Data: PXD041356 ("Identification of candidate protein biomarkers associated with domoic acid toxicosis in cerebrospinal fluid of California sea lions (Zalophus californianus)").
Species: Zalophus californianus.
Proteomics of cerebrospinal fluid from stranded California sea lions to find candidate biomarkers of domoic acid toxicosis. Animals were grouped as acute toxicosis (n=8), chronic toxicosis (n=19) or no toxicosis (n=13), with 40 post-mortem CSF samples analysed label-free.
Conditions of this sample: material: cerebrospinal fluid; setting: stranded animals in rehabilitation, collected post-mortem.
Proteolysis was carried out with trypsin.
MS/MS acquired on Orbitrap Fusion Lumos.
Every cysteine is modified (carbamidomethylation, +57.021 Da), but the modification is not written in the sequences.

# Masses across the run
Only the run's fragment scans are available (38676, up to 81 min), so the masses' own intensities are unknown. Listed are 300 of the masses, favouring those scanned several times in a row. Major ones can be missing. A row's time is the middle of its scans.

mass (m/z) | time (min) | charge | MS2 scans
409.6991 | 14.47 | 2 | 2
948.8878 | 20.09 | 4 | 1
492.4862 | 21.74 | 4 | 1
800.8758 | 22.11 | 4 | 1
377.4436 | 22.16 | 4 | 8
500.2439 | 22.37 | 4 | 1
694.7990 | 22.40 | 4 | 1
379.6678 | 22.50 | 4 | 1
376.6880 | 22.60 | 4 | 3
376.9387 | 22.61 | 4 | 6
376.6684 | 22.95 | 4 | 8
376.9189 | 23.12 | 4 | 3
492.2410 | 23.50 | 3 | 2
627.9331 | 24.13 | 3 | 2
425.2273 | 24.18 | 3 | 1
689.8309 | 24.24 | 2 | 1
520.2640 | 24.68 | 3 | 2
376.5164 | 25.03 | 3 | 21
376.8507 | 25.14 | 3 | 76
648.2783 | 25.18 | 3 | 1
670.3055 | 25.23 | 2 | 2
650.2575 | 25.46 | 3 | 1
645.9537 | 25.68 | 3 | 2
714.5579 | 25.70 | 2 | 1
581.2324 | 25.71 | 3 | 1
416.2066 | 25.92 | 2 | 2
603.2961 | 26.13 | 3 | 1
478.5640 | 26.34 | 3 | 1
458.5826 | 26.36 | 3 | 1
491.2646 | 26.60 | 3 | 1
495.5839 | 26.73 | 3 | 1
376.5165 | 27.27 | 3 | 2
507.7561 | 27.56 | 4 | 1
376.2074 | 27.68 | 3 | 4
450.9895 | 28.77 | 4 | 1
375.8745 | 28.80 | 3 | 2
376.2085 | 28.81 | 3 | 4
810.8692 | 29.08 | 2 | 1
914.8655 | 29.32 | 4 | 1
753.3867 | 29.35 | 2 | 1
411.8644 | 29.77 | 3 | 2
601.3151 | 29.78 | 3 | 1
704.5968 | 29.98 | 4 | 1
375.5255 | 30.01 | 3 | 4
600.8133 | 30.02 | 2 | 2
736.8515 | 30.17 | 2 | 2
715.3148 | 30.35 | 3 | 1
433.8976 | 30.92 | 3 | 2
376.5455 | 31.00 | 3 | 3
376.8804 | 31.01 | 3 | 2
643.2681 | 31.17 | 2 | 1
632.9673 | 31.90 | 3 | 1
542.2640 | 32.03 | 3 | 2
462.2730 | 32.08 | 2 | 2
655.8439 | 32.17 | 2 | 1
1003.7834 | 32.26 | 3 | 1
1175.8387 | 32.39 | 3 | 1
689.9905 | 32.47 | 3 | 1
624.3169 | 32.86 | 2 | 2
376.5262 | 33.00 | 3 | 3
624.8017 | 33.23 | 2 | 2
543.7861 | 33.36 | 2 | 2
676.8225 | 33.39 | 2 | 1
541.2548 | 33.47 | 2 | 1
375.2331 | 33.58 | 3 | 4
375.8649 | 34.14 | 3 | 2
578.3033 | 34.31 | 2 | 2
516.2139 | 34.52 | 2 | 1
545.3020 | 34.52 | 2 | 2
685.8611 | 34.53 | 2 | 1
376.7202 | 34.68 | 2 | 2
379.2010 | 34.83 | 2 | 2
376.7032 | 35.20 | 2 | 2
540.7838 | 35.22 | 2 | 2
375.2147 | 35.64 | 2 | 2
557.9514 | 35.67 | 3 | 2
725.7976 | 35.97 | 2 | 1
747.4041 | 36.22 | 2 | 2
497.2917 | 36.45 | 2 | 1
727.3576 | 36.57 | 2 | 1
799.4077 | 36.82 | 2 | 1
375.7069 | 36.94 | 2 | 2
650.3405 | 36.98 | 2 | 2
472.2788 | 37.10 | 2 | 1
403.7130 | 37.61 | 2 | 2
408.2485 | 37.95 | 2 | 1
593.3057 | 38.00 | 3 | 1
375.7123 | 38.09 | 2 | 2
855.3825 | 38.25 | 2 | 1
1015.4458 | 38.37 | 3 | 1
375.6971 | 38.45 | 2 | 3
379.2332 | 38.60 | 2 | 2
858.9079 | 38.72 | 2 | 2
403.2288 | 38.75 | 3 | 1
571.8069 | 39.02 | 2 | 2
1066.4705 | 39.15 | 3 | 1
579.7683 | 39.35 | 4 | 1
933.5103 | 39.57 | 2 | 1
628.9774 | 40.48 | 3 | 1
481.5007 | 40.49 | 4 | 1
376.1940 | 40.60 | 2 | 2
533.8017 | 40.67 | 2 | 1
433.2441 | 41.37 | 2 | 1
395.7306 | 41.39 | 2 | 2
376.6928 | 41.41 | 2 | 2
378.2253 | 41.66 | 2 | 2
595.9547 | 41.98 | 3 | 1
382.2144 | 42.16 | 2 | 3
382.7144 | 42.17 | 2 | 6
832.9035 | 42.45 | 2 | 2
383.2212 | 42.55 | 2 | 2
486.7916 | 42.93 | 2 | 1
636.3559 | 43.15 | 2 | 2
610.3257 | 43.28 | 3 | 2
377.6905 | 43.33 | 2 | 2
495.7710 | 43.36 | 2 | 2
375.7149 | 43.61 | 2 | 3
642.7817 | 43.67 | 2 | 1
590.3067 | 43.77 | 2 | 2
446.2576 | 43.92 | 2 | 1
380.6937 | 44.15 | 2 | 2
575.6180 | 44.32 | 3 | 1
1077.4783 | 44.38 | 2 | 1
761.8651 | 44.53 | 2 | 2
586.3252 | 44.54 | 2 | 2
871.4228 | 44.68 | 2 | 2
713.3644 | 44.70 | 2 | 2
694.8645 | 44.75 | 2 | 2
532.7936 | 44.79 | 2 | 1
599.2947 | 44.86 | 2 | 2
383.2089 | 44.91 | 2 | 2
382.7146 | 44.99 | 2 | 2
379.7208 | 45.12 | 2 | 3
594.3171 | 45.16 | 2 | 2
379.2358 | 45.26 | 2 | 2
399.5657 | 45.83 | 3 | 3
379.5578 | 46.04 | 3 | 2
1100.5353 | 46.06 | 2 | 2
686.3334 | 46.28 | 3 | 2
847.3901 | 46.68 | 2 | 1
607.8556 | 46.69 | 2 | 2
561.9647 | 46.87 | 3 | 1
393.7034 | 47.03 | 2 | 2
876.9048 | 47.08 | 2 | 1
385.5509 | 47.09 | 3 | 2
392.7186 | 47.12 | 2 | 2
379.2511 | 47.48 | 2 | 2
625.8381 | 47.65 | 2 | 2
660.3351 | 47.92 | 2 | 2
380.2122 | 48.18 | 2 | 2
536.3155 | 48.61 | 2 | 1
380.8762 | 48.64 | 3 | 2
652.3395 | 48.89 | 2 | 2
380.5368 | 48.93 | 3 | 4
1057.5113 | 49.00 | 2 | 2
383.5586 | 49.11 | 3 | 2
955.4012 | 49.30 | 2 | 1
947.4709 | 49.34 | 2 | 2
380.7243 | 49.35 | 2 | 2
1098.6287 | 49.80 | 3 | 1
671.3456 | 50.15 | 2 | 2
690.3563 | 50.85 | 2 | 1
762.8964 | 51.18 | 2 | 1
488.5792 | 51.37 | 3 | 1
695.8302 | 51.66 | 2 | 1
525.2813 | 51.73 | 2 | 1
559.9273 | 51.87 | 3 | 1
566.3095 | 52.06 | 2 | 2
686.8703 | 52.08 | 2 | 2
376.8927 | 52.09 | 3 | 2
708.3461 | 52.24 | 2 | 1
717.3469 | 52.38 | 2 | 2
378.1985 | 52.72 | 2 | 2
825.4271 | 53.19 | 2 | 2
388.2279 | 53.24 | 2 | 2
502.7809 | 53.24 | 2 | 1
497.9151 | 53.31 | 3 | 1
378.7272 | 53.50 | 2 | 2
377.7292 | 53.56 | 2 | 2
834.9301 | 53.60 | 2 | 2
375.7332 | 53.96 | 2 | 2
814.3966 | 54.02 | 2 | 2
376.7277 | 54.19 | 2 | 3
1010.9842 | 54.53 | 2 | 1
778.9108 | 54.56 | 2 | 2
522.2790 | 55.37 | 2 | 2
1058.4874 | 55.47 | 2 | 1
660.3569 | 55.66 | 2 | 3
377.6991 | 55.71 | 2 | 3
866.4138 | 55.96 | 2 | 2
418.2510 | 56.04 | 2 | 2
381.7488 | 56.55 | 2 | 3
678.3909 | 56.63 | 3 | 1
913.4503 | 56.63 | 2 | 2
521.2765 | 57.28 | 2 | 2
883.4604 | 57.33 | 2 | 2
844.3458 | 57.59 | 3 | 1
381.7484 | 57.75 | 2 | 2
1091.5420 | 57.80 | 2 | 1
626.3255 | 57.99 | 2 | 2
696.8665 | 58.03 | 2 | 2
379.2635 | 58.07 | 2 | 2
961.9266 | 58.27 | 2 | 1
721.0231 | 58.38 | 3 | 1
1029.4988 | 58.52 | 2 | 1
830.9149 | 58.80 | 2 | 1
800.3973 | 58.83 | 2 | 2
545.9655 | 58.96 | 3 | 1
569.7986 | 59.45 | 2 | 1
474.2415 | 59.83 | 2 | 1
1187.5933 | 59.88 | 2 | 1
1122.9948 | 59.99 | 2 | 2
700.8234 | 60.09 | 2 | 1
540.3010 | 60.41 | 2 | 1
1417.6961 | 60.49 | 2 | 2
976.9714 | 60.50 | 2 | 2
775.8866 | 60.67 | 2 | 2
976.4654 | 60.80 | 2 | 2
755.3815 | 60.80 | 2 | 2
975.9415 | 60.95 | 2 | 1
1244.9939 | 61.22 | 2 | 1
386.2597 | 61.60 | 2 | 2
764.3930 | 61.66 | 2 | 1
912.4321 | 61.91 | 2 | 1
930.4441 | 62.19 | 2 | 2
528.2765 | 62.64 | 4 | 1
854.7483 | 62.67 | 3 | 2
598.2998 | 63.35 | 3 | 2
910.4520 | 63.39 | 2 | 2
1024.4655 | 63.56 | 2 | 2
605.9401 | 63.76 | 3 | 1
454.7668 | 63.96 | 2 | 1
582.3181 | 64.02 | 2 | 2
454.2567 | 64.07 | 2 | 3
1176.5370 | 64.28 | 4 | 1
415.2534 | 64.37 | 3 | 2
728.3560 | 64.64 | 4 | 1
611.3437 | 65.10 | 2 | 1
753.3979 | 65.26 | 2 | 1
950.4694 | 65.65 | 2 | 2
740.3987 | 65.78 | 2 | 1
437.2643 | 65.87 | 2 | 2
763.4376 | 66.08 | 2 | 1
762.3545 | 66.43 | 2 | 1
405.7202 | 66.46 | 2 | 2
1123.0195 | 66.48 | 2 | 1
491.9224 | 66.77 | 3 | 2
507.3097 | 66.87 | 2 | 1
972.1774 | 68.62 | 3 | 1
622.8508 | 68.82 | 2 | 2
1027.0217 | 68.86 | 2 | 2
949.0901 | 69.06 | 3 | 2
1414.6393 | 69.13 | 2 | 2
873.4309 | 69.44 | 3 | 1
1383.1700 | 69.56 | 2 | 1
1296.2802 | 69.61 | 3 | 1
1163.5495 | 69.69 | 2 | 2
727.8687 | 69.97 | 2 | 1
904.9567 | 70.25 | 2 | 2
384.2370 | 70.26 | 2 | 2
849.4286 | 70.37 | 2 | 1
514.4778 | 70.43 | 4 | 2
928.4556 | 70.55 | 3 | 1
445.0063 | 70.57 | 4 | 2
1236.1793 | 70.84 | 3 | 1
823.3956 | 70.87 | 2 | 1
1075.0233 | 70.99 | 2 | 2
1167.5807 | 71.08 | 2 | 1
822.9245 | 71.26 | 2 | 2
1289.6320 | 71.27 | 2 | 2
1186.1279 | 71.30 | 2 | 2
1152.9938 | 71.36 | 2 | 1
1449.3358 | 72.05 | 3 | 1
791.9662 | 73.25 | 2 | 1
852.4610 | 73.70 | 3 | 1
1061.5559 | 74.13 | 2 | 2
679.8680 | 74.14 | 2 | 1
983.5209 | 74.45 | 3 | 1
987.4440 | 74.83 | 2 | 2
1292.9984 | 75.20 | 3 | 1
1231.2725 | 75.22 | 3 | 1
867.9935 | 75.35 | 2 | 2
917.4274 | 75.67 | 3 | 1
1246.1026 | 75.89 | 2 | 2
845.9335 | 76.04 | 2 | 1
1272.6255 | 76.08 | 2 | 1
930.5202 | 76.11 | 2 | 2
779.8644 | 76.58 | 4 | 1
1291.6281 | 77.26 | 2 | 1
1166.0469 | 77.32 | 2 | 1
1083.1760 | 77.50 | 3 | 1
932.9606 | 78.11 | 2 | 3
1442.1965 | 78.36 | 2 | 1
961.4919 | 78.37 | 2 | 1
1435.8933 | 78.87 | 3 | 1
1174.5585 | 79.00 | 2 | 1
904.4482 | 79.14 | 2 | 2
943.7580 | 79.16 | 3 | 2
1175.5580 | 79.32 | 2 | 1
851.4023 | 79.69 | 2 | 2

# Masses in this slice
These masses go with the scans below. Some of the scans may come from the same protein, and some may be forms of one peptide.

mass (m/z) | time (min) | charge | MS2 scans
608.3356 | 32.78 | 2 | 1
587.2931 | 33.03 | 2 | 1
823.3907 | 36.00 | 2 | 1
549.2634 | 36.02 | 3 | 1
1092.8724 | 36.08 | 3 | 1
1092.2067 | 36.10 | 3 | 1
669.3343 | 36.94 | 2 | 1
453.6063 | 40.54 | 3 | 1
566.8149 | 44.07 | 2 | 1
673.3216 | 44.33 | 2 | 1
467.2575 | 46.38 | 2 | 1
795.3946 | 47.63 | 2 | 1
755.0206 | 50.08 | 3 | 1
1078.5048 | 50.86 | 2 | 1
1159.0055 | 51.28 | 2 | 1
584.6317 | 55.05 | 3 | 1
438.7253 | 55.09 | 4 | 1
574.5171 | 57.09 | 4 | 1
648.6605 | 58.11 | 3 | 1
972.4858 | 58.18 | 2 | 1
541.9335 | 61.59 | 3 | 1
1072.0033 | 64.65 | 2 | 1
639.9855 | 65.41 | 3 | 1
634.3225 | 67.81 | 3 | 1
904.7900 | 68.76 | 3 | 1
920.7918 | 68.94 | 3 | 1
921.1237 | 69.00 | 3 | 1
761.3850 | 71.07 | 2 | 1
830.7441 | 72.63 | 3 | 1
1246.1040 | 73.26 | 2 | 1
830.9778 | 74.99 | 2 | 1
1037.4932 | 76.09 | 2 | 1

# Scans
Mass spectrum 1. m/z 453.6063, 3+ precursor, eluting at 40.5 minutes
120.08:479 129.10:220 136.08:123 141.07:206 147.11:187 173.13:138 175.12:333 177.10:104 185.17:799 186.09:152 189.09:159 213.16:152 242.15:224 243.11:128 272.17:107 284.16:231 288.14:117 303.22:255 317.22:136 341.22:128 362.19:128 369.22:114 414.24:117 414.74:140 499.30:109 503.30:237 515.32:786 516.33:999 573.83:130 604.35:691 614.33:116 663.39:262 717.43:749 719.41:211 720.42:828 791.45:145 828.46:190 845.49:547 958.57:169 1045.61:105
Marked peaks: [(175.12, "y1"), (185.17, "a2"), (189.09, "internal TS"), (213.16, "b2"), (242.15, "internal LQ"), (303.22, "y2"), (414.74, "y7-NH3++"), (503.30, "y4"), (573.83, "y10++"), (604.35, "y5"), (717.43, "y6"), (828.46, "y7-NH3"), (845.49, "y7"), (958.57, "y8"), (1045.61, "y9")]
Proposed sequence: VITSLQLTAEKR (99%)
Likely co-fragmented peptide: GGAGFPTGLK/2 at m/z 452.75, with y1 147.11, b3 186.09, b4 243.11, y3 317.22, y5 515.32, y7 719.41

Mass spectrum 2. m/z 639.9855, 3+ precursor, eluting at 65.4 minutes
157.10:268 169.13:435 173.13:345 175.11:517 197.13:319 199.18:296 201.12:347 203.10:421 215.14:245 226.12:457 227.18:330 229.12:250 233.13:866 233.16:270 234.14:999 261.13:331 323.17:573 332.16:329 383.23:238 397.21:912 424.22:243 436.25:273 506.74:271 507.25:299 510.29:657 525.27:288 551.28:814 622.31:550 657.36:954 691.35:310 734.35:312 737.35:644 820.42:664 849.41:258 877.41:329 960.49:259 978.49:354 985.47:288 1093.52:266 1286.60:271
Marked peaks: [(197.13, "b2-CH4SO"), (233.13, "a2"), (234.14, "y2"), (261.13, "b2"), (332.16, "b3"), (985.47, "y8"), (1286.60, "y11")]
Proposed sequence: M[Oxidation]IALSVDSVEDHLAWSK with an M+1 precursor (45%)

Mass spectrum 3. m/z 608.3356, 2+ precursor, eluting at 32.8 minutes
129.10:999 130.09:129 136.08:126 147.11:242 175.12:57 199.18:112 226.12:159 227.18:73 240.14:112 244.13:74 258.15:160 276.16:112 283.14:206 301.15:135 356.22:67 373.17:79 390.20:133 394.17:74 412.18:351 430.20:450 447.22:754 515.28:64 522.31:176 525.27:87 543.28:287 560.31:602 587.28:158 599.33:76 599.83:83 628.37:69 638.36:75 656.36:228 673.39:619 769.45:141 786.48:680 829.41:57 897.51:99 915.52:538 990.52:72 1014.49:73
Marked peaks: [(129.10, "y1-H2O"), (130.09, "y1-NH3"), (147.11, "y1"), (199.18, "internal LL-CO"), (227.18, "internal LL"), (244.13, "internal DK"), (258.15, "y2-H2O"), (276.16, "y2"), (283.14, "b3-H2O"), (301.15, "b3"), (356.22, "internal ELL"), (373.17, "y3-NH3"), (390.20, "y3"), (412.18, "b4-H2O"), (430.20, "b4"), (447.22, "y4"), (515.28, "a5"), (522.31, "y9++"), (525.27, "b5-H2O"), (543.28, "b5"), (560.31, "y5"), (599.33, "prec-H2O++"), (599.83, "prec-H2O++ iso1"), (628.37, "a6"), (638.36, "b6-H2O"), (656.36, "b6"), (673.39, "y6"), (769.45, "b7"), (786.48, "y7"), (897.51, "y8-H2O"), (915.52, "y8")]
Proposed sequence: GDKELLIGNEK (99%)

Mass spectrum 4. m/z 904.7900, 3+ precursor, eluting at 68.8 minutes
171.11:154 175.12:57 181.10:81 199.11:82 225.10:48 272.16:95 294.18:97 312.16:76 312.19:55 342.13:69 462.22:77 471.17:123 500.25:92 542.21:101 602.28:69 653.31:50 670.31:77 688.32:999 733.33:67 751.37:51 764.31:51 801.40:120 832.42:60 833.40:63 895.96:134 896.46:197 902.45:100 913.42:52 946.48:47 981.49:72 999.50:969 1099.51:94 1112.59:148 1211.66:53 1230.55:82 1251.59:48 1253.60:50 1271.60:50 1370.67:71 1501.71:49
Marked peaks: [(171.11, "b2"), (181.10, "internal TP-H2O"), (199.11, "internal TP"), (272.16, "b3"), (294.18, "internal LPT-H2O"), (312.16, "internal PVD"), (312.19, "internal LPT"), (342.13, "internal PED"), (462.22, "y4"), (471.17, "internal PEDE"), (500.25, "y9++"), (542.21, "internal PEDEA"), (653.31, "internal PTIPED"), (670.31, "y6-H2O"), (688.32, "y6"), (751.37, "b7-H2O"), (801.40, "y7"), (902.45, "y8"), (981.49, "y9-H2O"), (999.50, "y9"), (1112.59, "y10"), (1211.66, "y11"), (1271.60, "b12"), (1370.67, "b13"), (1501.71, "b14")]
Proposed sequence: VATPVDWKDGDSVMVLPTIPEDEAK (90%)

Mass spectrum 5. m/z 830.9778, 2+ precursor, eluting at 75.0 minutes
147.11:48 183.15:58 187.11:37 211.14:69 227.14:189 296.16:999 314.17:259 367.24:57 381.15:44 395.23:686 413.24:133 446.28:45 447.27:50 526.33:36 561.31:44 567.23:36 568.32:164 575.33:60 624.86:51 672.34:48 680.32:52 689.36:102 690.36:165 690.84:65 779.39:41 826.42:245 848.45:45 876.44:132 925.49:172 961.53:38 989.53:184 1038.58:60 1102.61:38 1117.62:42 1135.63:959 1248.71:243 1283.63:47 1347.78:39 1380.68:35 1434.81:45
Marked peaks: -
Proposed sequence: no peptide assigned

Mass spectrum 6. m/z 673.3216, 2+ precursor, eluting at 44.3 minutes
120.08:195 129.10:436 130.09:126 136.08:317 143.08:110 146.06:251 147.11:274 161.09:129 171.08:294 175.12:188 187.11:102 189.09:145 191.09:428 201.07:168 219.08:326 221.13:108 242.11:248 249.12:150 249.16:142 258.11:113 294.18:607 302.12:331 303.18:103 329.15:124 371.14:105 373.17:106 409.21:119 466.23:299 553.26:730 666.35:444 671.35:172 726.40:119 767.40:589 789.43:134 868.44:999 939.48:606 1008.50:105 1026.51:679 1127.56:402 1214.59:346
Marked peaks: [(120.08, "imm F"), (129.10, "y1-H2O"), (130.09, "y1-NH3"), (147.11, "y1"), (161.09, "internal ST-CO"), (171.08, "internal ST-H2O"), (189.09, "internal ST"), (191.09, "a2"), (201.07, "b2-H2O"), (219.08, "b2"), (294.18, "y2"), (302.12, "b3-H2O"), (373.17, "internal LSGD"), (409.21, "y3"), (466.23, "y4"), (553.26, "y5"), (666.35, "y6"), (767.40, "y7"), (868.44, "y8"), (939.48, "y9"), (1008.50, "y10-H2O"), (1026.51, "y10"), (1127.56, "y11"), (1214.59, "y12")]
Proposed sequence: MSTSATTLSGDFK (99%)

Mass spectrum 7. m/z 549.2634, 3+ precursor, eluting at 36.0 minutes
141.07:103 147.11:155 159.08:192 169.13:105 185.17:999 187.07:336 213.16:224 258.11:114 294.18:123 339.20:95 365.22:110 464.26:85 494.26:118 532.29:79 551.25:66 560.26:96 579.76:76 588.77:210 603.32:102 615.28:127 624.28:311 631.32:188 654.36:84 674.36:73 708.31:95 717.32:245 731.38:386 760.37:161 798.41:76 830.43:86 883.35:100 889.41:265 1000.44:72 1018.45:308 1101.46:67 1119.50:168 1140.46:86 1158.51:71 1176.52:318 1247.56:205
Marked peaks: [(141.07, "internal GT-H2O"), (147.11, "y1"), (159.08, "internal GT"), (185.17, "a2"), (187.07, "internal GE"), (213.16, "b2"), (258.11, "internal GEA"), (294.18, "y2"), (365.22, "y3"), (494.26, "y4"), (551.25, "y9-H2O++"), (560.26, "y9++"), (579.76, "y10-H2O++"), (588.77, "y10++"), (615.28, "y11-H2O++"), (624.28, "y11++"), (631.32, "y5"), (708.31, "y13-H2O++"), (717.32, "y13++"), (760.37, "y6"), (889.41, "y7"), (1000.44, "y8-H2O"), (1018.45, "y8"), (1119.50, "y9"), (1158.51, "y10-H2O"), (1176.52, "y10"), (1247.56, "y11")]
Proposed sequence: LVGEAGTEEEHEAFK (99%)

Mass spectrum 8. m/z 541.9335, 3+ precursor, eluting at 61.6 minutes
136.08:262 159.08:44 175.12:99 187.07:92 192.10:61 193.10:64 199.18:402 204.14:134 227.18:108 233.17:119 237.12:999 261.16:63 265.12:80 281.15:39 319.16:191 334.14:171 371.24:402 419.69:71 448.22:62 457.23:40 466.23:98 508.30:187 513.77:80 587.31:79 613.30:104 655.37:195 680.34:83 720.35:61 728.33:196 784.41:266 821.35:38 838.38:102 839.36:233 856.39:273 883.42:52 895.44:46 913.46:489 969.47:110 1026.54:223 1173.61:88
Marked peaks: [(136.08, "imm Y"), (159.08, "internal GE-CO"), (175.12, "y1"), (187.07, "internal GE"), (233.17, "internal FL-CO"), (237.12, "a2"), (261.16, "internal FL"), (265.12, "b2"), (334.14, "internal GEF"), (371.24, "y3"), (448.22, "y7-H2O++"), (457.23, "y7++"), (508.30, "y4"), (513.77, "y8++"), (587.31, "y9++"), (655.37, "y5"), (680.34, "y11++"), (784.41, "y6"), (895.44, "y7-H2O"), (913.46, "y7"), (1026.54, "y8"), (1173.61, "y9")]
Proposed sequence: TYGEFLEEFHPVR (99%)

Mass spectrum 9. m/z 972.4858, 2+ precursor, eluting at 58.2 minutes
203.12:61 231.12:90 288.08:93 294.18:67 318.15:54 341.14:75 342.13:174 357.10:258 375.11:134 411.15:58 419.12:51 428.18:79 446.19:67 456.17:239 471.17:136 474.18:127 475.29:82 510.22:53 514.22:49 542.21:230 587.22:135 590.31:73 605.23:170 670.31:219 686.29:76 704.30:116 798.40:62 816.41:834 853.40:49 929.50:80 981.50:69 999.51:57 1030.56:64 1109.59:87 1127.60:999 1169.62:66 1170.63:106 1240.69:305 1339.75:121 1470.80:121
Marked peaks: [(203.12, "internal VM-CO"), (231.12, "internal VM"), (288.08, "b3"), (318.15, "internal SVM"), (342.13, "internal PED"), (357.10, "b4-H2O"), (375.11, "b4"), (446.19, "a5"), (456.17, "b5-H2O"), (471.17, "internal PEDE"), (474.18, "b5"), (475.29, "y4"), (542.21, "internal PEDEA"), (587.22, "b6-H2O"), (590.31, "y5"), (605.23, "b6"), (670.31, "internal PEDEAK"), (686.29, "b7-H2O"), (704.30, "b7"), (798.40, "y7-H2O"), (816.41, "y7"), (929.50, "y8"), (1109.59, "y10-H2O"), (1127.60, "y10"), (1240.69, "y11"), (1339.75, "y12"), (1470.80, "y13")]
Proposed sequence: DGDSVMVLPTIPEDEAKK (99%)

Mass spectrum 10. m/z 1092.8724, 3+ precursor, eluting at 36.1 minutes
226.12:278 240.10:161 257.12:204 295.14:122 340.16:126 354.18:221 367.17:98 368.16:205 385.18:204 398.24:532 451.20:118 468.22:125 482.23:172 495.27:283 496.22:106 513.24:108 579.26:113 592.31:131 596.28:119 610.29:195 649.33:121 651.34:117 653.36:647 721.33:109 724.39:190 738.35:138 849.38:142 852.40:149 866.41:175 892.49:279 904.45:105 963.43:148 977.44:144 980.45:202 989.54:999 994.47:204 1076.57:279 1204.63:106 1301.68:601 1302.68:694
Marked peaks: [(226.12, "internal PQ"), (257.12, "internal QQ"), (340.16, "b4"), (354.18, "internal PQQ"), (385.18, "internal QQQ"), (398.24, "y4"), (451.20, "b5-NH3"), (468.22, "b5"), (482.23, "internal PQQQ"), (495.27, "y11++"), (513.24, "internal QQQQ"), (579.26, "b6-NH3"), (596.28, "b6"), (610.29, "internal PQQQQ"), (651.34, "y15++"), (653.36, "y7"), (738.35, "internal PQQQQQ"), (852.40, "b8"), (892.49, "y10"), (963.43, "b9-NH3"), (980.45, "b9"), (989.54, "y11"), (1076.57, "y12"), (1204.63, "y14"), (1301.68, "y15"), (1302.68, "y15 iso1")]
Proposed sequence: GGPQQQQQQPQQQQQQQPGASPPAAPSAPGPK with an M+2 precursor (55%) or GGPQQQQQQPQQQQQ[Deamidated]QQPGASPPAAPSAPGPK with an M+1 precursor (5%) or GGPQQQQQQPQQQ[Deamidated]QQQQPGASPPAAPSAPGPK with an M+1 precursor (5%) or GGPQQQQQQPQQQQQQ[Deamidated]QPGASPPAAPSAPGPK with an M+1 precursor (5%)
The 1 Da shift has two readings: isotope or deamidation.

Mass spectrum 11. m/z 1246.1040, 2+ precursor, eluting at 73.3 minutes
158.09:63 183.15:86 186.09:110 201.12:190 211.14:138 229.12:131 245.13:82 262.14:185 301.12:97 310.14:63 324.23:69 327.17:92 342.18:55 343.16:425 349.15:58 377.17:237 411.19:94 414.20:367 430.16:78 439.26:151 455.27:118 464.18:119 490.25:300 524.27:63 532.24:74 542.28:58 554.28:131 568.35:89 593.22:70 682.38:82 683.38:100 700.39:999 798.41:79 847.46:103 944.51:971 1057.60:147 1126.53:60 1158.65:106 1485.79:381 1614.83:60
Marked peaks: [(158.09, "internal NA-CO"), (183.15, "internal LP-CO"), (186.09, "internal NA"), (201.12, "a2"), (211.14, "internal LP"), (229.12, "b2"), (245.13, "internal PF"), (262.14, "y2"), (301.12, "internal N[Deamidated]GQ"), (324.23, "internal PII"), (342.18, "internal PFP"), (343.16, "b3"), (349.15, "internal NAY"), (377.17, "y3"), (414.20, "b4"), (430.16, "internal N[Deamidated]GQE"), (439.26, "internal PIID"), (455.27, "internal LPFP"), (464.18, "internal NAYN[Deamidated]"), (490.25, "y4"), (542.28, "internal PTETL"), (554.28, "internal PIIDD"), (568.35, "internal PFPII"), (682.38, "y6-H2O"), (683.38, "internal PFPIID"), (700.39, "y6"), (847.46, "y7"), (944.51, "y8"), (1057.60, "y9"), (1158.65, "y10"), (1485.79, "y13"), (1614.83, "y14")]
Proposed sequence: DINAYN[Deamidated]GQEPTETLPFPIIDDK (85%)

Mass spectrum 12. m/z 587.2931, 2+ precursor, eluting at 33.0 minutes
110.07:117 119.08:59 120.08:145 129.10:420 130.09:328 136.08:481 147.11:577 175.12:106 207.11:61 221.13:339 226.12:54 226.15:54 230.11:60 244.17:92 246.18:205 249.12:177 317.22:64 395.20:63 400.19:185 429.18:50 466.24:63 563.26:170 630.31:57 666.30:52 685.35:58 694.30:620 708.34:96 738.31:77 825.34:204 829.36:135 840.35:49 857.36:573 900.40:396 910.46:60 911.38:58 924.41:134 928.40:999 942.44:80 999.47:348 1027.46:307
Marked peaks: [(129.10, "y1-H2O"), (130.09, "y1-NH3"), (136.08, "imm Y"), (147.11, "y1"), (246.18, "y2"), (317.22, "y3"), (400.19, "b3"), (429.18, "b6++"), (563.26, "b4"), (666.30, "a5"), (694.30, "b5"), (829.36, "a6"), (857.36, "b6"), (900.40, "a7"), (928.40, "b7"), (999.47, "a8"), (1027.46, "b8")]
Proposed sequence: RQDYMYAVK (99%)

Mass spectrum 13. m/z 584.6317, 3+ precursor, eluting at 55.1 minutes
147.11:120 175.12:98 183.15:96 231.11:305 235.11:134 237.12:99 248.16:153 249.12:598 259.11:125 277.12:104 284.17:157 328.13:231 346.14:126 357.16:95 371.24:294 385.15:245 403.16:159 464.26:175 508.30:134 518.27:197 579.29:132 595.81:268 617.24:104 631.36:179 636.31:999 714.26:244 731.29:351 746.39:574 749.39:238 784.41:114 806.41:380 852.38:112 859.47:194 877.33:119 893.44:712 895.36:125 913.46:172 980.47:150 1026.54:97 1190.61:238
Against scan 8, the neutral mass is about 128.09 Da heavier. Shared peaks include that scan's y1, y3, y4, y6, y7 and y8.
Marked peaks: [(175.12, "y1"), (371.24, "y3"), (508.30, "y4"), (579.29, "b5"), (784.41, "y6"), (913.46, "y7"), (1026.54, "y8")]
Proposed sequence: KTYGEFLEEFHPVR (90%)
Likely co-fragmented peptide: KDDEENYLDLFSHK/3 at m/z 584.95, with y1 147.11, y2 284.17, y4 518.27, b5 617.24, y5 631.36, b6 731.29, y6 746.39, y7 859.47

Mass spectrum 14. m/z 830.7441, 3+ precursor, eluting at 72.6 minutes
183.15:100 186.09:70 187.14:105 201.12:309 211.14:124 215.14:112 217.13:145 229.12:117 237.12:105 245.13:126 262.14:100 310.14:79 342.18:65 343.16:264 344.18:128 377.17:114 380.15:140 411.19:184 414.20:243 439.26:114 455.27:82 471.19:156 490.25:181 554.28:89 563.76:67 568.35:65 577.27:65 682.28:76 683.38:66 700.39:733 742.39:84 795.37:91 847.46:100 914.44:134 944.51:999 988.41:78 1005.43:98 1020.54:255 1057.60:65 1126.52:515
Compared with scan 11, this peptide measures about 0.98 Da lighter. Shared peaks include scan 11's b4, y2, y3, y4, y6, y7, y8 and y9.
Marked peaks: [(183.15, "internal LP-CO"), (186.09, "internal NA"), (187.14, "internal TL-CO"), (201.12, "a2"), (211.14, "internal LP"), (215.14, "internal TL"), (217.13, "internal PF-CO"), (229.12, "b2"), (245.13, "internal PF"), (262.14, "y2"), (342.18, "y6-NH3++"), (343.16, "b3"), (344.18, "internal ETL"), (377.17, "y3"), (414.20, "b4"), (439.26, "internal PIID"), (455.27, "internal LPFP"), (490.25, "y4"), (554.28, "internal PIIDD"), (568.35, "internal PFPII"), (577.27, "b5"), (683.38, "internal PFPIID"), (700.39, "y6"), (847.46, "y7"), (944.51, "y8"), (988.41, "b9-NH3"), (1005.43, "b9"), (1057.60, "y9")]
Proposed sequence: DINAYNGQEPTETLPFPIIDDK (99%)

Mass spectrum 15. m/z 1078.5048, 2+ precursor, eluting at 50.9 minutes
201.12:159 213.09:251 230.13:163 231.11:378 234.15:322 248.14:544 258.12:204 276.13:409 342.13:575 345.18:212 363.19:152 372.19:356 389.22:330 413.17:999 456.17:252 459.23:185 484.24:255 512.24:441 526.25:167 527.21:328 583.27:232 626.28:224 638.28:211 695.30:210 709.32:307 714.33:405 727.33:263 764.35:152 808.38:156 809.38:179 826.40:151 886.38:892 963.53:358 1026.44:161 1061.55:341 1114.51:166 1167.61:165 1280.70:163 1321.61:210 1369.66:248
Marked peaks: [(234.15, "y2"), (248.14, "a2"), (258.12, "b2-H2O"), (276.13, "b2"), (345.18, "y3-H2O"), (363.19, "y3"), (372.19, "b3-NH3"), (389.22, "b3"), (459.23, "b4-NH3"), (526.25, "y4"), (714.33, "y6"), (886.38, "y8")]
Proposed sequence: QFLSSSTTFNRGDSTYESK with an M+1 precursor (90%)

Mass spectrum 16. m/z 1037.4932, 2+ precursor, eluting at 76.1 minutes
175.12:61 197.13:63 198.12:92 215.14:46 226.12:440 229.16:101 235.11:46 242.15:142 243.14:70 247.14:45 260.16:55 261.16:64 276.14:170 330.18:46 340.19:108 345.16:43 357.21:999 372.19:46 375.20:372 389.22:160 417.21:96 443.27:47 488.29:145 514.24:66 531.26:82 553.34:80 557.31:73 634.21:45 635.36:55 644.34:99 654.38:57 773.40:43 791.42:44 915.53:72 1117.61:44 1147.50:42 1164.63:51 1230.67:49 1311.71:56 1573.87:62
Marked peaks: [(242.15, "y2-H2O"), (243.14, "y2-NH3"), (260.16, "y2"), (340.19, "y3-NH3"), (345.16, "internal CAI"), (357.21, "y3"), (553.34, "y5"), (634.21, "b6"), (654.38, "y6"), (1147.50, "b11")]
Proposed sequence: GTDECAIESIAMAATPVPQL (90%)

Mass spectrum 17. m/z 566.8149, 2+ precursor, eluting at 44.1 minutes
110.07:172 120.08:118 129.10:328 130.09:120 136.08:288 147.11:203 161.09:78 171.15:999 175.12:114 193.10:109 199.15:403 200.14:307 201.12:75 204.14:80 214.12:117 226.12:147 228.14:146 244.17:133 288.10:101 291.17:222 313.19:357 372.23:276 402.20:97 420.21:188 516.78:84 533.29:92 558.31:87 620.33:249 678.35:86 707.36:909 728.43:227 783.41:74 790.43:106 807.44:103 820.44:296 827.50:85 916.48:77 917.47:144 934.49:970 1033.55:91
Marked peaks: [(129.10, "y1-H2O"), (130.09, "y1-NH3"), (147.11, "y1"), (171.15, "a2"), (199.15, "b2"), (200.14, "internal NI-CO"), (201.12, "internal IS"), (214.12, "internal VN"), (228.14, "internal NI"), (291.17, "y3"), (313.19, "b3"), (402.20, "y4-H2O"), (420.21, "y4"), (533.29, "y5"), (620.33, "y6"), (707.36, "y7"), (820.44, "y8"), (916.48, "y9-H2O"), (917.47, "y9-NH3"), (934.49, "y9"), (1033.55, "y10")]
Proposed sequence: VVNISSLEGSK (99%)

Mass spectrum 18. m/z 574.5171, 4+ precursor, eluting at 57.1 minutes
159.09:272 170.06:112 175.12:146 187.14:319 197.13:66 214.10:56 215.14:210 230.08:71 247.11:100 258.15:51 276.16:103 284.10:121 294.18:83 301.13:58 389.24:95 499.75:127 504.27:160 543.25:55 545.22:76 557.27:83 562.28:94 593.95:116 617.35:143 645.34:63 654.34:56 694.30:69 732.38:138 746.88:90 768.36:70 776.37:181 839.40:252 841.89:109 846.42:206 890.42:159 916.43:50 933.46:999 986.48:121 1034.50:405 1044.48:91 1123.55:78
Marked peaks: [(159.09, "imm W"), (197.13, "y3++"), (284.10, "b2-NH3"), (294.18, "y2"), (301.13, "b2"), (562.28, "y9++"), (593.95, "y15+++"), (645.34, "y5"), (654.34, "y11++"), (776.37, "y13++"), (841.89, "y14++"), (890.42, "y15++"), (986.48, "y8"), (1123.55, "y9")]
Proposed sequence: WNNTPMDEALHFGHHDVFK (99%)

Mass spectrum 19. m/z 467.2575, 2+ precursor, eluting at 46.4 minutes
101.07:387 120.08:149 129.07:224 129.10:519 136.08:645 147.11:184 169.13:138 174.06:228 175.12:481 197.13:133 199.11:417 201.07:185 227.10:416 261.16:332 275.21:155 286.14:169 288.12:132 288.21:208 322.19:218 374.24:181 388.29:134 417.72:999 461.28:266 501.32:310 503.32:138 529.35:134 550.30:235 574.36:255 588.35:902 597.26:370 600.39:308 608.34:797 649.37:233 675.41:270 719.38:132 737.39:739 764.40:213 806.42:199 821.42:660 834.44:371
Marked peaks: [(120.08, "imm F"), (129.10, "y1-H2O"), (147.11, "y1"), (169.13, "a2"), (197.13, "b2"), (261.16, "y3"), (374.24, "y4"), (417.72, "y8++"), (461.28, "y5"), (608.34, "y6"), (719.38, "y7-H2O"), (737.39, "y7"), (834.44, "y8")]
Proposed sequence: VPEFSLGGK (99%)

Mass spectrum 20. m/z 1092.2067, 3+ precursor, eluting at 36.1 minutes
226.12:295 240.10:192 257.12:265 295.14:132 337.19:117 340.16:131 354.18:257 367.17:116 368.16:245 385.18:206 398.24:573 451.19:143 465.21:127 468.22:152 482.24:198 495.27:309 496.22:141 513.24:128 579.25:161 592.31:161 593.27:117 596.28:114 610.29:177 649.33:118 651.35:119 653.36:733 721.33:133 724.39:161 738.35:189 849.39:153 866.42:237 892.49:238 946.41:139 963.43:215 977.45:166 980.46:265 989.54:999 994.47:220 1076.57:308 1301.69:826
Marked peaks: [(226.12, "internal PQ"), (257.12, "internal QQ"), (337.19, "internal PPAA"), (340.16, "b4"), (354.18, "internal PQQ"), (385.18, "internal QQQ"), (398.24, "y4"), (451.19, "b5-NH3"), (468.22, "b5"), (482.24, "internal PQQQ"), (495.27, "y11++"), (513.24, "internal QQQQ"), (579.25, "b6-NH3"), (596.28, "b6"), (610.29, "internal PQQQQ"), (651.35, "y15++"), (653.36, "y7"), (738.35, "internal PQQQQQ"), (892.49, "y10"), (963.43, "b9-NH3"), (980.46, "b9"), (989.54, "y11"), (1076.57, "y12"), (1301.69, "y15")]
Proposed sequence: GGPQQQQQQPQQQQQQQPGASPPAAPSAPGPK (90%)

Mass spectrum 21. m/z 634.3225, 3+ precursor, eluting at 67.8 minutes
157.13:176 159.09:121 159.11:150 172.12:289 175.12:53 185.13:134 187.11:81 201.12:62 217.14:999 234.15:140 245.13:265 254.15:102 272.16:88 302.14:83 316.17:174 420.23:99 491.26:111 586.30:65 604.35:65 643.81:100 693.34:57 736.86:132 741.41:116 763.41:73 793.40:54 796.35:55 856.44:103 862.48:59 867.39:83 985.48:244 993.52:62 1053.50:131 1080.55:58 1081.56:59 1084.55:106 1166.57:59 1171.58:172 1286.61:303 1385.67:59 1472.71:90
Marked peaks: [(157.13, "internal IA-CO"), (159.09, "imm W"), (159.11, "internal SV-CO"), (185.13, "internal IA"), (187.11, "internal SV"), (201.12, "internal LS"), (217.14, "a2"), (234.15, "y2"), (245.13, "b2"), (254.15, "internal ALS-H2O"), (272.16, "internal ALS"), (302.14, "internal SVD"), (316.17, "b3"), (420.23, "y3"), (491.26, "y4"), (586.30, "y10++"), (604.35, "y5"), (643.81, "y11++"), (693.34, "y12++"), (736.86, "y13++"), (741.41, "y6"), (793.40, "y14++"), (856.44, "y7"), (985.48, "y8"), (1084.55, "y9"), (1171.58, "y10"), (1286.61, "y11"), (1385.67, "y12"), (1472.71, "y13")]
Proposed sequence: MIALSVDSVEDHLAWSK (99%)

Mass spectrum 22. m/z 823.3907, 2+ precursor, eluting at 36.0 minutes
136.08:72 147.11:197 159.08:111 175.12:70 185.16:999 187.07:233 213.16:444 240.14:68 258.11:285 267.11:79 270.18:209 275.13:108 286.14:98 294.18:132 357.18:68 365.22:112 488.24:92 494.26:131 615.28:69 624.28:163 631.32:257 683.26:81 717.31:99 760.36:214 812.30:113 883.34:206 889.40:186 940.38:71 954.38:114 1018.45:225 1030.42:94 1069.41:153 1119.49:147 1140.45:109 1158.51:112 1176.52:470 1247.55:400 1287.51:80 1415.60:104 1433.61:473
Same neutral mass as scan 7, in a different charge state and at about the same time. The peaks in common include scan 7's y6, y7, y8, y9, y10, y11, y11++ and y13++.
Marked peaks: [(147.11, "y1"), (159.08, "internal GT"), (185.16, "a2"), (187.07, "internal GE"), (213.16, "b2"), (258.11, "internal GEA"), (267.11, "internal EH"), (270.18, "b3"), (286.14, "internal VGE"), (294.18, "y2"), (357.18, "internal VGEA"), (365.22, "y3"), (494.26, "y4"), (615.28, "y11-H2O++"), (624.28, "y11++"), (631.32, "y5"), (717.31, "y13++"), (760.36, "y6"), (889.40, "y7"), (1018.45, "y8"), (1119.49, "y9"), (1158.51, "y10-H2O"), (1176.52, "y10"), (1247.55, "y11"), (1415.60, "y13-H2O"), (1433.61, "y13")]
Proposed sequence: LVGEAGTEEEHEAFK (99%)

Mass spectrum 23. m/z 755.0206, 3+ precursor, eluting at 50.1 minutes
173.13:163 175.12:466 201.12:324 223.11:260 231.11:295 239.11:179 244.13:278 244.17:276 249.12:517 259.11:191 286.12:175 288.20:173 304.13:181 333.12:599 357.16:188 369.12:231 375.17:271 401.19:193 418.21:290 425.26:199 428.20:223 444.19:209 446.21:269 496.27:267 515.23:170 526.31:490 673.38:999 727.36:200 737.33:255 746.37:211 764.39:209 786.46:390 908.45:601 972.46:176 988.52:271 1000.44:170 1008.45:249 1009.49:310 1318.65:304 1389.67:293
Marked peaks: [(175.12, "y1"), (249.12, "a2"), (259.11, "b2-H2O"), (288.20, "y2"), (425.26, "y3"), (428.20, "b7-H2O++"), (526.31, "y4"), (673.38, "y5"), (786.46, "y6"), (988.52, "y8"), (1318.65, "y12"), (1389.67, "y13")]
Proposed sequence: EFDSRTHAGGSESDIFTHLR with an M+1 precursor (90%)

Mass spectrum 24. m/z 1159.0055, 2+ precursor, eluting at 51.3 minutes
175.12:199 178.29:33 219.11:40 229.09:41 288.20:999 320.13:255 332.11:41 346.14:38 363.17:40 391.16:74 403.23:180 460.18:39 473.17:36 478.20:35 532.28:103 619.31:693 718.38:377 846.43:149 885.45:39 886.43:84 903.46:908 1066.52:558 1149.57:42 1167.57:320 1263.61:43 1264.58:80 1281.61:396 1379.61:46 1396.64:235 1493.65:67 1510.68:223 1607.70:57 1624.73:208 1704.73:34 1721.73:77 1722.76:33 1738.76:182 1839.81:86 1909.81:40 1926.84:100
Marked peaks: [(175.12, "y1"), (219.11, "internal FA"), (229.09, "internal NN"), (288.20, "y2"), (320.13, "b3"), (332.11, "internal SED"), (363.17, "a4"), (391.16, "b4"), (403.23, "y3"), (460.18, "b5-H2O"), (478.20, "b5"), (532.28, "y4"), (619.31, "y5"), (718.38, "y6"), (846.43, "y7"), (885.45, "y8-H2O"), (886.43, "y8-NH3"), (903.46, "y8"), (1066.52, "y9"), (1149.57, "y10-H2O"), (1167.57, "y10"), (1263.61, "y11-H2O"), (1264.58, "y11-NH3"), (1281.61, "y11"), (1379.61, "y12-NH3"), (1396.64, "y12"), (1493.65, "y13-NH3"), (1510.68, "y13"), (1607.70, "y14-NH3"), (1624.73, "y14"), (1738.76, "y15"), (1839.81, "y16"), (1909.81, "y17-NH3"), (1926.84, "y17")]
Proposed sequence: GDFASTNNNDNTYGQVSEDLR (99%)

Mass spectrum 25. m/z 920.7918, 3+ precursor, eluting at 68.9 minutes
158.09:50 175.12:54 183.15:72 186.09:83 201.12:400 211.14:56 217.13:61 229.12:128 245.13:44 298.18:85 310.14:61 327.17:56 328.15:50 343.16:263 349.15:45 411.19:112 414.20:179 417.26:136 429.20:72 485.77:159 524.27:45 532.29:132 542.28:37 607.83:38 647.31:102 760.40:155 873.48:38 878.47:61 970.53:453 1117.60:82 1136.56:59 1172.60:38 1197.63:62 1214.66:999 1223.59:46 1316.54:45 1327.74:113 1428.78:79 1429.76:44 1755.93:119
Compared with scan 14, the neutral mass is about 270.14 Da heavier. Recurring here: that scan's b2, b3 and b4. Moved by the same mass: that scan's y2 to 532.29 (y4 here), y3 to 647.31 (y5 here), y4 to 760.40 (y6 here), y6 to 970.53 (y8 here), y7 to 1117.60 (y9 here).
Marked peaks: [(158.09, "y1-NH3"), (175.12, "y1"), (183.15, "internal LP-CO"), (186.09, "internal NA"), (201.12, "a2"), (211.14, "internal LP"), (217.13, "internal PF-CO"), (229.12, "b2"), (245.13, "internal PF"), (310.14, "internal EPT-H2O"), (328.15, "internal EPT"), (343.16, "b3"), (349.15, "internal NAY"), (414.20, "b4"), (417.26, "y3"), (429.20, "internal PTET"), (485.77, "y8++"), (532.29, "y4"), (542.28, "internal PTETL"), (607.83, "y10++"), (647.31, "y5"), (760.40, "y6"), (873.48, "y7"), (878.47, "y15++"), (970.53, "y8"), (1117.60, "y9"), (1197.63, "y10-NH3"), (1214.66, "y10"), (1327.74, "y11"), (1428.78, "y12"), (1755.93, "y15")]
Proposed sequence: DINAYNGQEPTETLPFPIIDDKNR (99%)

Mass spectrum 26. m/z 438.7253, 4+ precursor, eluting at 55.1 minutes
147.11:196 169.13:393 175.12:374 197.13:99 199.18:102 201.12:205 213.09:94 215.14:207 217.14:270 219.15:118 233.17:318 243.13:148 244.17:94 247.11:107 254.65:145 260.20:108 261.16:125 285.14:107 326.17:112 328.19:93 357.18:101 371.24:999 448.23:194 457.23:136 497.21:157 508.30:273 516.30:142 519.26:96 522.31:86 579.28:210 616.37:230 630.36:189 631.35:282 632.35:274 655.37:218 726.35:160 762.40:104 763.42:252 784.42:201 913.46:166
The same neutral mass as scan 13, in a different charge state and at about the same time. Recurring here: that scan's b5, y1, y3, y4, y6 and y7.
Marked peaks: [(169.13, "internal PV-CO"), (175.12, "y1"), (197.13, "internal PV"), (215.14, "internal LE-CO"), (233.17, "internal FL-CO"), (243.13, "internal LE"), (254.65, "y4++"), (261.16, "internal FL"), (285.14, "internal FH"), (328.19, "y5++"), (371.24, "y3"), (448.23, "y7-H2O++"), (457.23, "y7++"), (508.30, "y4"), (579.28, "b5"), (655.37, "y5"), (726.35, "b6"), (784.42, "y6"), (913.46, "y7")]
Proposed sequence: KTYGEFLEEFHPVR (99%)

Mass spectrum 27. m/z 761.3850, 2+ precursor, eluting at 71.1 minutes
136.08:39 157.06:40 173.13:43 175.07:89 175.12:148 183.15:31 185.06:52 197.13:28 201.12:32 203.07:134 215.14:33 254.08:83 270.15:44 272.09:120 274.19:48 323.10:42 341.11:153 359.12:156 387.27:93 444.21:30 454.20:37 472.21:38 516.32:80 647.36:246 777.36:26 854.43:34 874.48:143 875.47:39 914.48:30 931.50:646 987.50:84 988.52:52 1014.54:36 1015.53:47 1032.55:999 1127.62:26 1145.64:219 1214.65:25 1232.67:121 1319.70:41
Marked peaks: [(173.13, "internal SL-CO"), (175.07, "a2"), (175.12, "y1"), (185.06, "b2-H2O"), (197.13, "internal LT-H2O"), (201.12, "internal SL"), (203.07, "b2"), (215.14, "internal LT"), (272.09, "b3-H2O"), (274.19, "y2"), (359.12, "b4-H2O"), (387.27, "y3"), (472.21, "b5-H2O"), (516.32, "y4"), (647.36, "y5"), (874.48, "y7"), (914.48, "y8-NH3"), (931.50, "y8"), (1014.54, "y9-H2O"), (1015.53, "y9-NH3"), (1032.55, "y9"), (1127.62, "y10-H2O"), (1145.64, "y10"), (1214.65, "y11-H2O"), (1232.67, "y11"), (1319.70, "y12")]
Proposed sequence: DSSSLTGNIMELVR (99%)

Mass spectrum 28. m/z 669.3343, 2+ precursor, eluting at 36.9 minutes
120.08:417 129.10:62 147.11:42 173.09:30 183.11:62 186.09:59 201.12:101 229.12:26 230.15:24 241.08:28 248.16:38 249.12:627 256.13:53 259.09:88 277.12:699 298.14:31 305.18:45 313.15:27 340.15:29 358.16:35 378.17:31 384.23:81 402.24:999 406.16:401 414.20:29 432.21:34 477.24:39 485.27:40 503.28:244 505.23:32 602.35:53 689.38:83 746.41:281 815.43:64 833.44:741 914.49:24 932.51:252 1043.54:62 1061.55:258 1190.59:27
Marked peaks: [(120.08, "imm F"), (129.10, "y1-H2O"), (147.11, "y1"), (183.11, "internal VT-H2O"), (201.12, "internal VT"), (229.12, "internal EV"), (230.15, "y2-H2O"), (241.08, "internal EE-H2O"), (248.16, "y2"), (249.12, "a2"), (256.13, "internal TPG"), (259.09, "internal EE"), (277.12, "b2"), (305.18, "y3"), (340.15, "internal EEV-H2O"), (358.16, "internal EEV"), (378.17, "a3"), (384.23, "y4-H2O"), (402.24, "y4"), (406.16, "b3"), (477.24, "a4"), (485.27, "y5-H2O"), (503.28, "y5"), (505.23, "b4"), (602.35, "y6"), (689.38, "y7"), (746.41, "y8"), (815.43, "y9-H2O"), (833.44, "y9"), (914.49, "y10-H2O"), (932.51, "y10"), (1043.54, "y11-H2O"), (1061.55, "y11"), (1190.59, "y12")]
Proposed sequence: FEEVSGSVTPGTK (99%)

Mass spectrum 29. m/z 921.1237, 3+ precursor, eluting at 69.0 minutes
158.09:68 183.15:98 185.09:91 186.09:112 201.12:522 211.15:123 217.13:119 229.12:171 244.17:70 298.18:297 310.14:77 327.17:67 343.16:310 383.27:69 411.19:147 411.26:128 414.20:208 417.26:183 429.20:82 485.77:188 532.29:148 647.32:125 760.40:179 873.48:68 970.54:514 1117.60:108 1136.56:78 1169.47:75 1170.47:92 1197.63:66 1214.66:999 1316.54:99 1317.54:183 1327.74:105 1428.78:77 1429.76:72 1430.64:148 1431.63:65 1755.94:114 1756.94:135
Marked peaks: [(158.09, "y1-NH3"), (183.15, "internal LP-CO"), (186.09, "internal NA"), (201.12, "a2"), (211.15, "internal LP"), (229.12, "b2"), (343.16, "b3"), (414.20, "b4"), (417.26, "y3"), (485.77, "y8++"), (532.29, "y4"), (647.32, "y5"), (760.40, "y6"), (873.48, "y7"), (970.54, "y8"), (1117.60, "y9"), (1197.63, "y10-NH3"), (1214.66, "y10"), (1327.74, "y11"), (1428.78, "y12"), (1755.94, "y15"), (1756.94, "y15 iso1")]
Proposed sequence: DINAYNGQEPTETLPFPIIDDKNR with an M+1 precursor (85%) or DINAYN[Deamidated]GQEPTETLPFPIIDDKNR (10%)
The 1 Da shift has two readings: isotope or deamidation.

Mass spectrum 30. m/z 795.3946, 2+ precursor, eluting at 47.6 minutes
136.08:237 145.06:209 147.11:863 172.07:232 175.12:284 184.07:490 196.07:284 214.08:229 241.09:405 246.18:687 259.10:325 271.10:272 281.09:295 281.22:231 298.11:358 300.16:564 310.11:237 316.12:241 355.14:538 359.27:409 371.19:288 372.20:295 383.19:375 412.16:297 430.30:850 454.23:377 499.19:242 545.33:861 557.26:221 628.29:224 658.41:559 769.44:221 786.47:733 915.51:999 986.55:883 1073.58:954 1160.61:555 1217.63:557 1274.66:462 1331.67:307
Marked peaks: [(145.06, "b2"), (147.11, "y1"), (172.07, "internal GGG"), (184.07, "b3-H2O"), (241.09, "b4-H2O"), (246.18, "y2"), (259.10, "b4"), (298.11, "b5-H2O"), (300.16, "internal LDA"), (316.12, "b5"), (355.14, "b6-H2O"), (359.27, "y3"), (371.19, "internal EQL"), (412.16, "b7-H2O"), (430.30, "y4"), (499.19, "b8-H2O"), (545.33, "y5"), (658.41, "y6"), (769.44, "y7-NH3"), (786.47, "y7"), (915.51, "y8"), (986.55, "y9"), (1073.58, "y10"), (1160.61, "y11"), (1217.63, "y12"), (1274.66, "y13"), (1331.67, "y14")]
Proposed sequence: GSGGGGGSSAEQLDALVK (99%)

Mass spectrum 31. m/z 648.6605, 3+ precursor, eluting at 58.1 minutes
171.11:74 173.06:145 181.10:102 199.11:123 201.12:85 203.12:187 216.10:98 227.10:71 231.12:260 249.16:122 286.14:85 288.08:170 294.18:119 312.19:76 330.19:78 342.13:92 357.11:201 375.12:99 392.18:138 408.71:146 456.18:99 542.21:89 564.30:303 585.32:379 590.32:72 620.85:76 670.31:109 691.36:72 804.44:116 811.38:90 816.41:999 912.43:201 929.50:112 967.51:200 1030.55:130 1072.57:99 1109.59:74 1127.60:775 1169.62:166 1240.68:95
Same neutral mass as scan 9, in a different charge state and at about the same time. Recurring here: scan 9's b3, b4, y5, y7, y8, y10 and y11.
Marked peaks: [(171.11, "internal PT-CO"), (173.06, "b2"), (181.10, "internal PT-H2O"), (199.11, "internal PT"), (203.12, "internal VM-CO"), (227.10, "internal PE"), (231.12, "internal VM"), (288.08, "b3"), (294.18, "internal LPT-H2O"), (312.19, "internal LPT"), (330.19, "internal VMV"), (342.13, "internal PED"), (357.11, "b4-H2O"), (375.12, "b4"), (408.71, "y7++"), (456.18, "b5-H2O"), (542.21, "internal PEDEA"), (564.30, "y10++"), (590.32, "y5"), (620.85, "y11++"), (670.31, "internal PEDEAK"), (816.41, "y7"), (929.50, "y8"), (1030.55, "y9"), (1109.59, "y10-H2O"), (1127.60, "y10"), (1240.68, "y11")]
Proposed sequence: DGDSVMVLPTIPEDEAKK (99%)

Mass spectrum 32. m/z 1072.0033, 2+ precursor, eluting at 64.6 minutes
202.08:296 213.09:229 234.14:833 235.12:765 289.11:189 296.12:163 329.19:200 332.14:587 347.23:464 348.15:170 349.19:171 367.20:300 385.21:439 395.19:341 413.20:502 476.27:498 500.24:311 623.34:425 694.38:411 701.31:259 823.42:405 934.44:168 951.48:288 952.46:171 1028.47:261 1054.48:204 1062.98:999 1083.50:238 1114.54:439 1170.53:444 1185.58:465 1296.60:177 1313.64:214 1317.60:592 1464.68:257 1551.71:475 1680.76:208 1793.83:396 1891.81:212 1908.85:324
Marked peaks: [(213.09, "internal PD"), (235.12, "b2"), (329.19, "y3"), (332.14, "b3-H2O"), (1062.98, "prec-H2O++"), (1083.50, "y11"), (1170.53, "y12"), (1317.60, "y13"), (1464.68, "y14"), (1551.71, "y15"), (1680.76, "y16"), (1793.83, "y17"), (1891.81, "y18-NH3"), (1908.85, "y18")]
Proposed sequence: HPDLESFFSSSSTGSTFPGR (90%)

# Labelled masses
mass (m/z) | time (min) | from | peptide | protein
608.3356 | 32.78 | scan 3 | GDKELLIGNEK | FGA
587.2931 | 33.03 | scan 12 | RQDYMYAVK | NDUFC2
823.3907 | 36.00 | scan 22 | LVGEAGTEEEHEAFK | FGA
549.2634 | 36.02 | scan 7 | LVGEAGTEEEHEAFK | FGA
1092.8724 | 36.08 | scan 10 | GGPQQQQQQPQQQQQQQPGASPPAAPSAPGPK with an M+2 precursor (uncertain) | GLS, if the peptide is right
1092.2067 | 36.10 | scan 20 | GGPQQQQQQPQQQQQQQPGASPPAAPSAPGPK | GLS
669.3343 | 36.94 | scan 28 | FEEVSGSVTPGTK | FGA
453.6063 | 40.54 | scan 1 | VITSLQLTAEKR | PRDX6
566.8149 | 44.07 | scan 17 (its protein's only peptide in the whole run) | VVNISSLEGSK | Carbonyl reductase (NADPH) (A0A6J2CJ14) (rests on one peptide)
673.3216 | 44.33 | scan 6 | MSTSATTLSGDFK | FGA
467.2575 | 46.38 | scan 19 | VPEFSLGGK | FGA
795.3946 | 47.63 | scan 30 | GSGGGGGSSAEQLDALVK | GLRX5
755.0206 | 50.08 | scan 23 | EFDSRTHAGGSESDIFTHLR with an M+1 precursor | FGA
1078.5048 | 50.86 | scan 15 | QFLSSSTTFNRGDSTYESK with an M+1 precursor | FGA
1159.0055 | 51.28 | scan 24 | GDFASTNNNDNTYGQVSEDLR | FGA
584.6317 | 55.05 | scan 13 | KTYGEFLEEFHPVR | NDUFC2
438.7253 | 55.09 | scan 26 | KTYGEFLEEFHPVR | NDUFC2
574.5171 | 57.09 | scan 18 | WNNTPMDEALHFGHHDVFK | GLS
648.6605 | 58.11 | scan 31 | DGDSVMVLPTIPEDEAKK | PRDX6
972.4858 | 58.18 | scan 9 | DGDSVMVLPTIPEDEAKK | PRDX6
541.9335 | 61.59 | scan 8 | TYGEFLEEFHPVR | NDUFC2
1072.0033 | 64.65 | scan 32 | HPDLESFFSSSSTGSTFPGR | FGA
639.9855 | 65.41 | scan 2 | M[Oxidation]IALSVDSVEDHLAWSK with an M+1 precursor (only a guess) | PRDX6, if the peptide is right
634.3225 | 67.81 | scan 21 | MIALSVDSVEDHLAWSK | PRDX6
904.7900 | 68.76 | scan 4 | VATPVDWKDGDSVMVLPTIPEDEAK | PRDX6
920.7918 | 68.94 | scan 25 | DINAYNGQEPTETLPFPIIDDKNR | PRDX6
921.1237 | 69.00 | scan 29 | DINAYNGQEPTETLPFPIIDDKNR with an M+1 precursor | PRDX6
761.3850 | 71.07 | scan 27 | DSSSLTGNIMELVR | FGA
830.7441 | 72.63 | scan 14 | DINAYNGQEPTETLPFPIIDDK | PRDX6
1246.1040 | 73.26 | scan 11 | DINAYN[Deamidated]GQEPTETLPFPIIDDK | PRDX6
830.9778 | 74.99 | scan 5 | unknown | -
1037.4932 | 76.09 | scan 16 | GTDECAIESIAMAATPVPQL | CTSC

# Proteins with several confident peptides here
- Scans 1, 4, 9, 11, 14, 21, 25, 29 and 31: 6 peptides of Peroxiredoxin-6 (PRDX6, A0A6J2EQ82). These scans cover residues 68-108 and 163-200 of its 224 residues. Scan 2 may belong here too.
- Scans 3, 6, 7, 15, 19, 22, 23, 24, 27, 28 and 32: 10 peptides of Fibrinogen alpha chain (FGA, A0A6J2DLB9). These scans cover residues 101-135, 226-238, 428-440, 453-463, 524-543, 550-578, 585-603 and 607-621 of its 872 residues.
- Scans 8, 12, 13 and 26: 3 peptides of NADH dehydrogenase [ubiquinone] 1 subunit C2 (NDUFC2, A0A6J2BVL9). These scans cover residues 78-86 and 107-120 of its 120 residues.
- Scans 18 and 20: 2 peptides of glutaminase (GLS, A0A6J2CK82). These scans cover residues 86-117 and 630-648 of its 680 residues. Scan 10 may belong here too.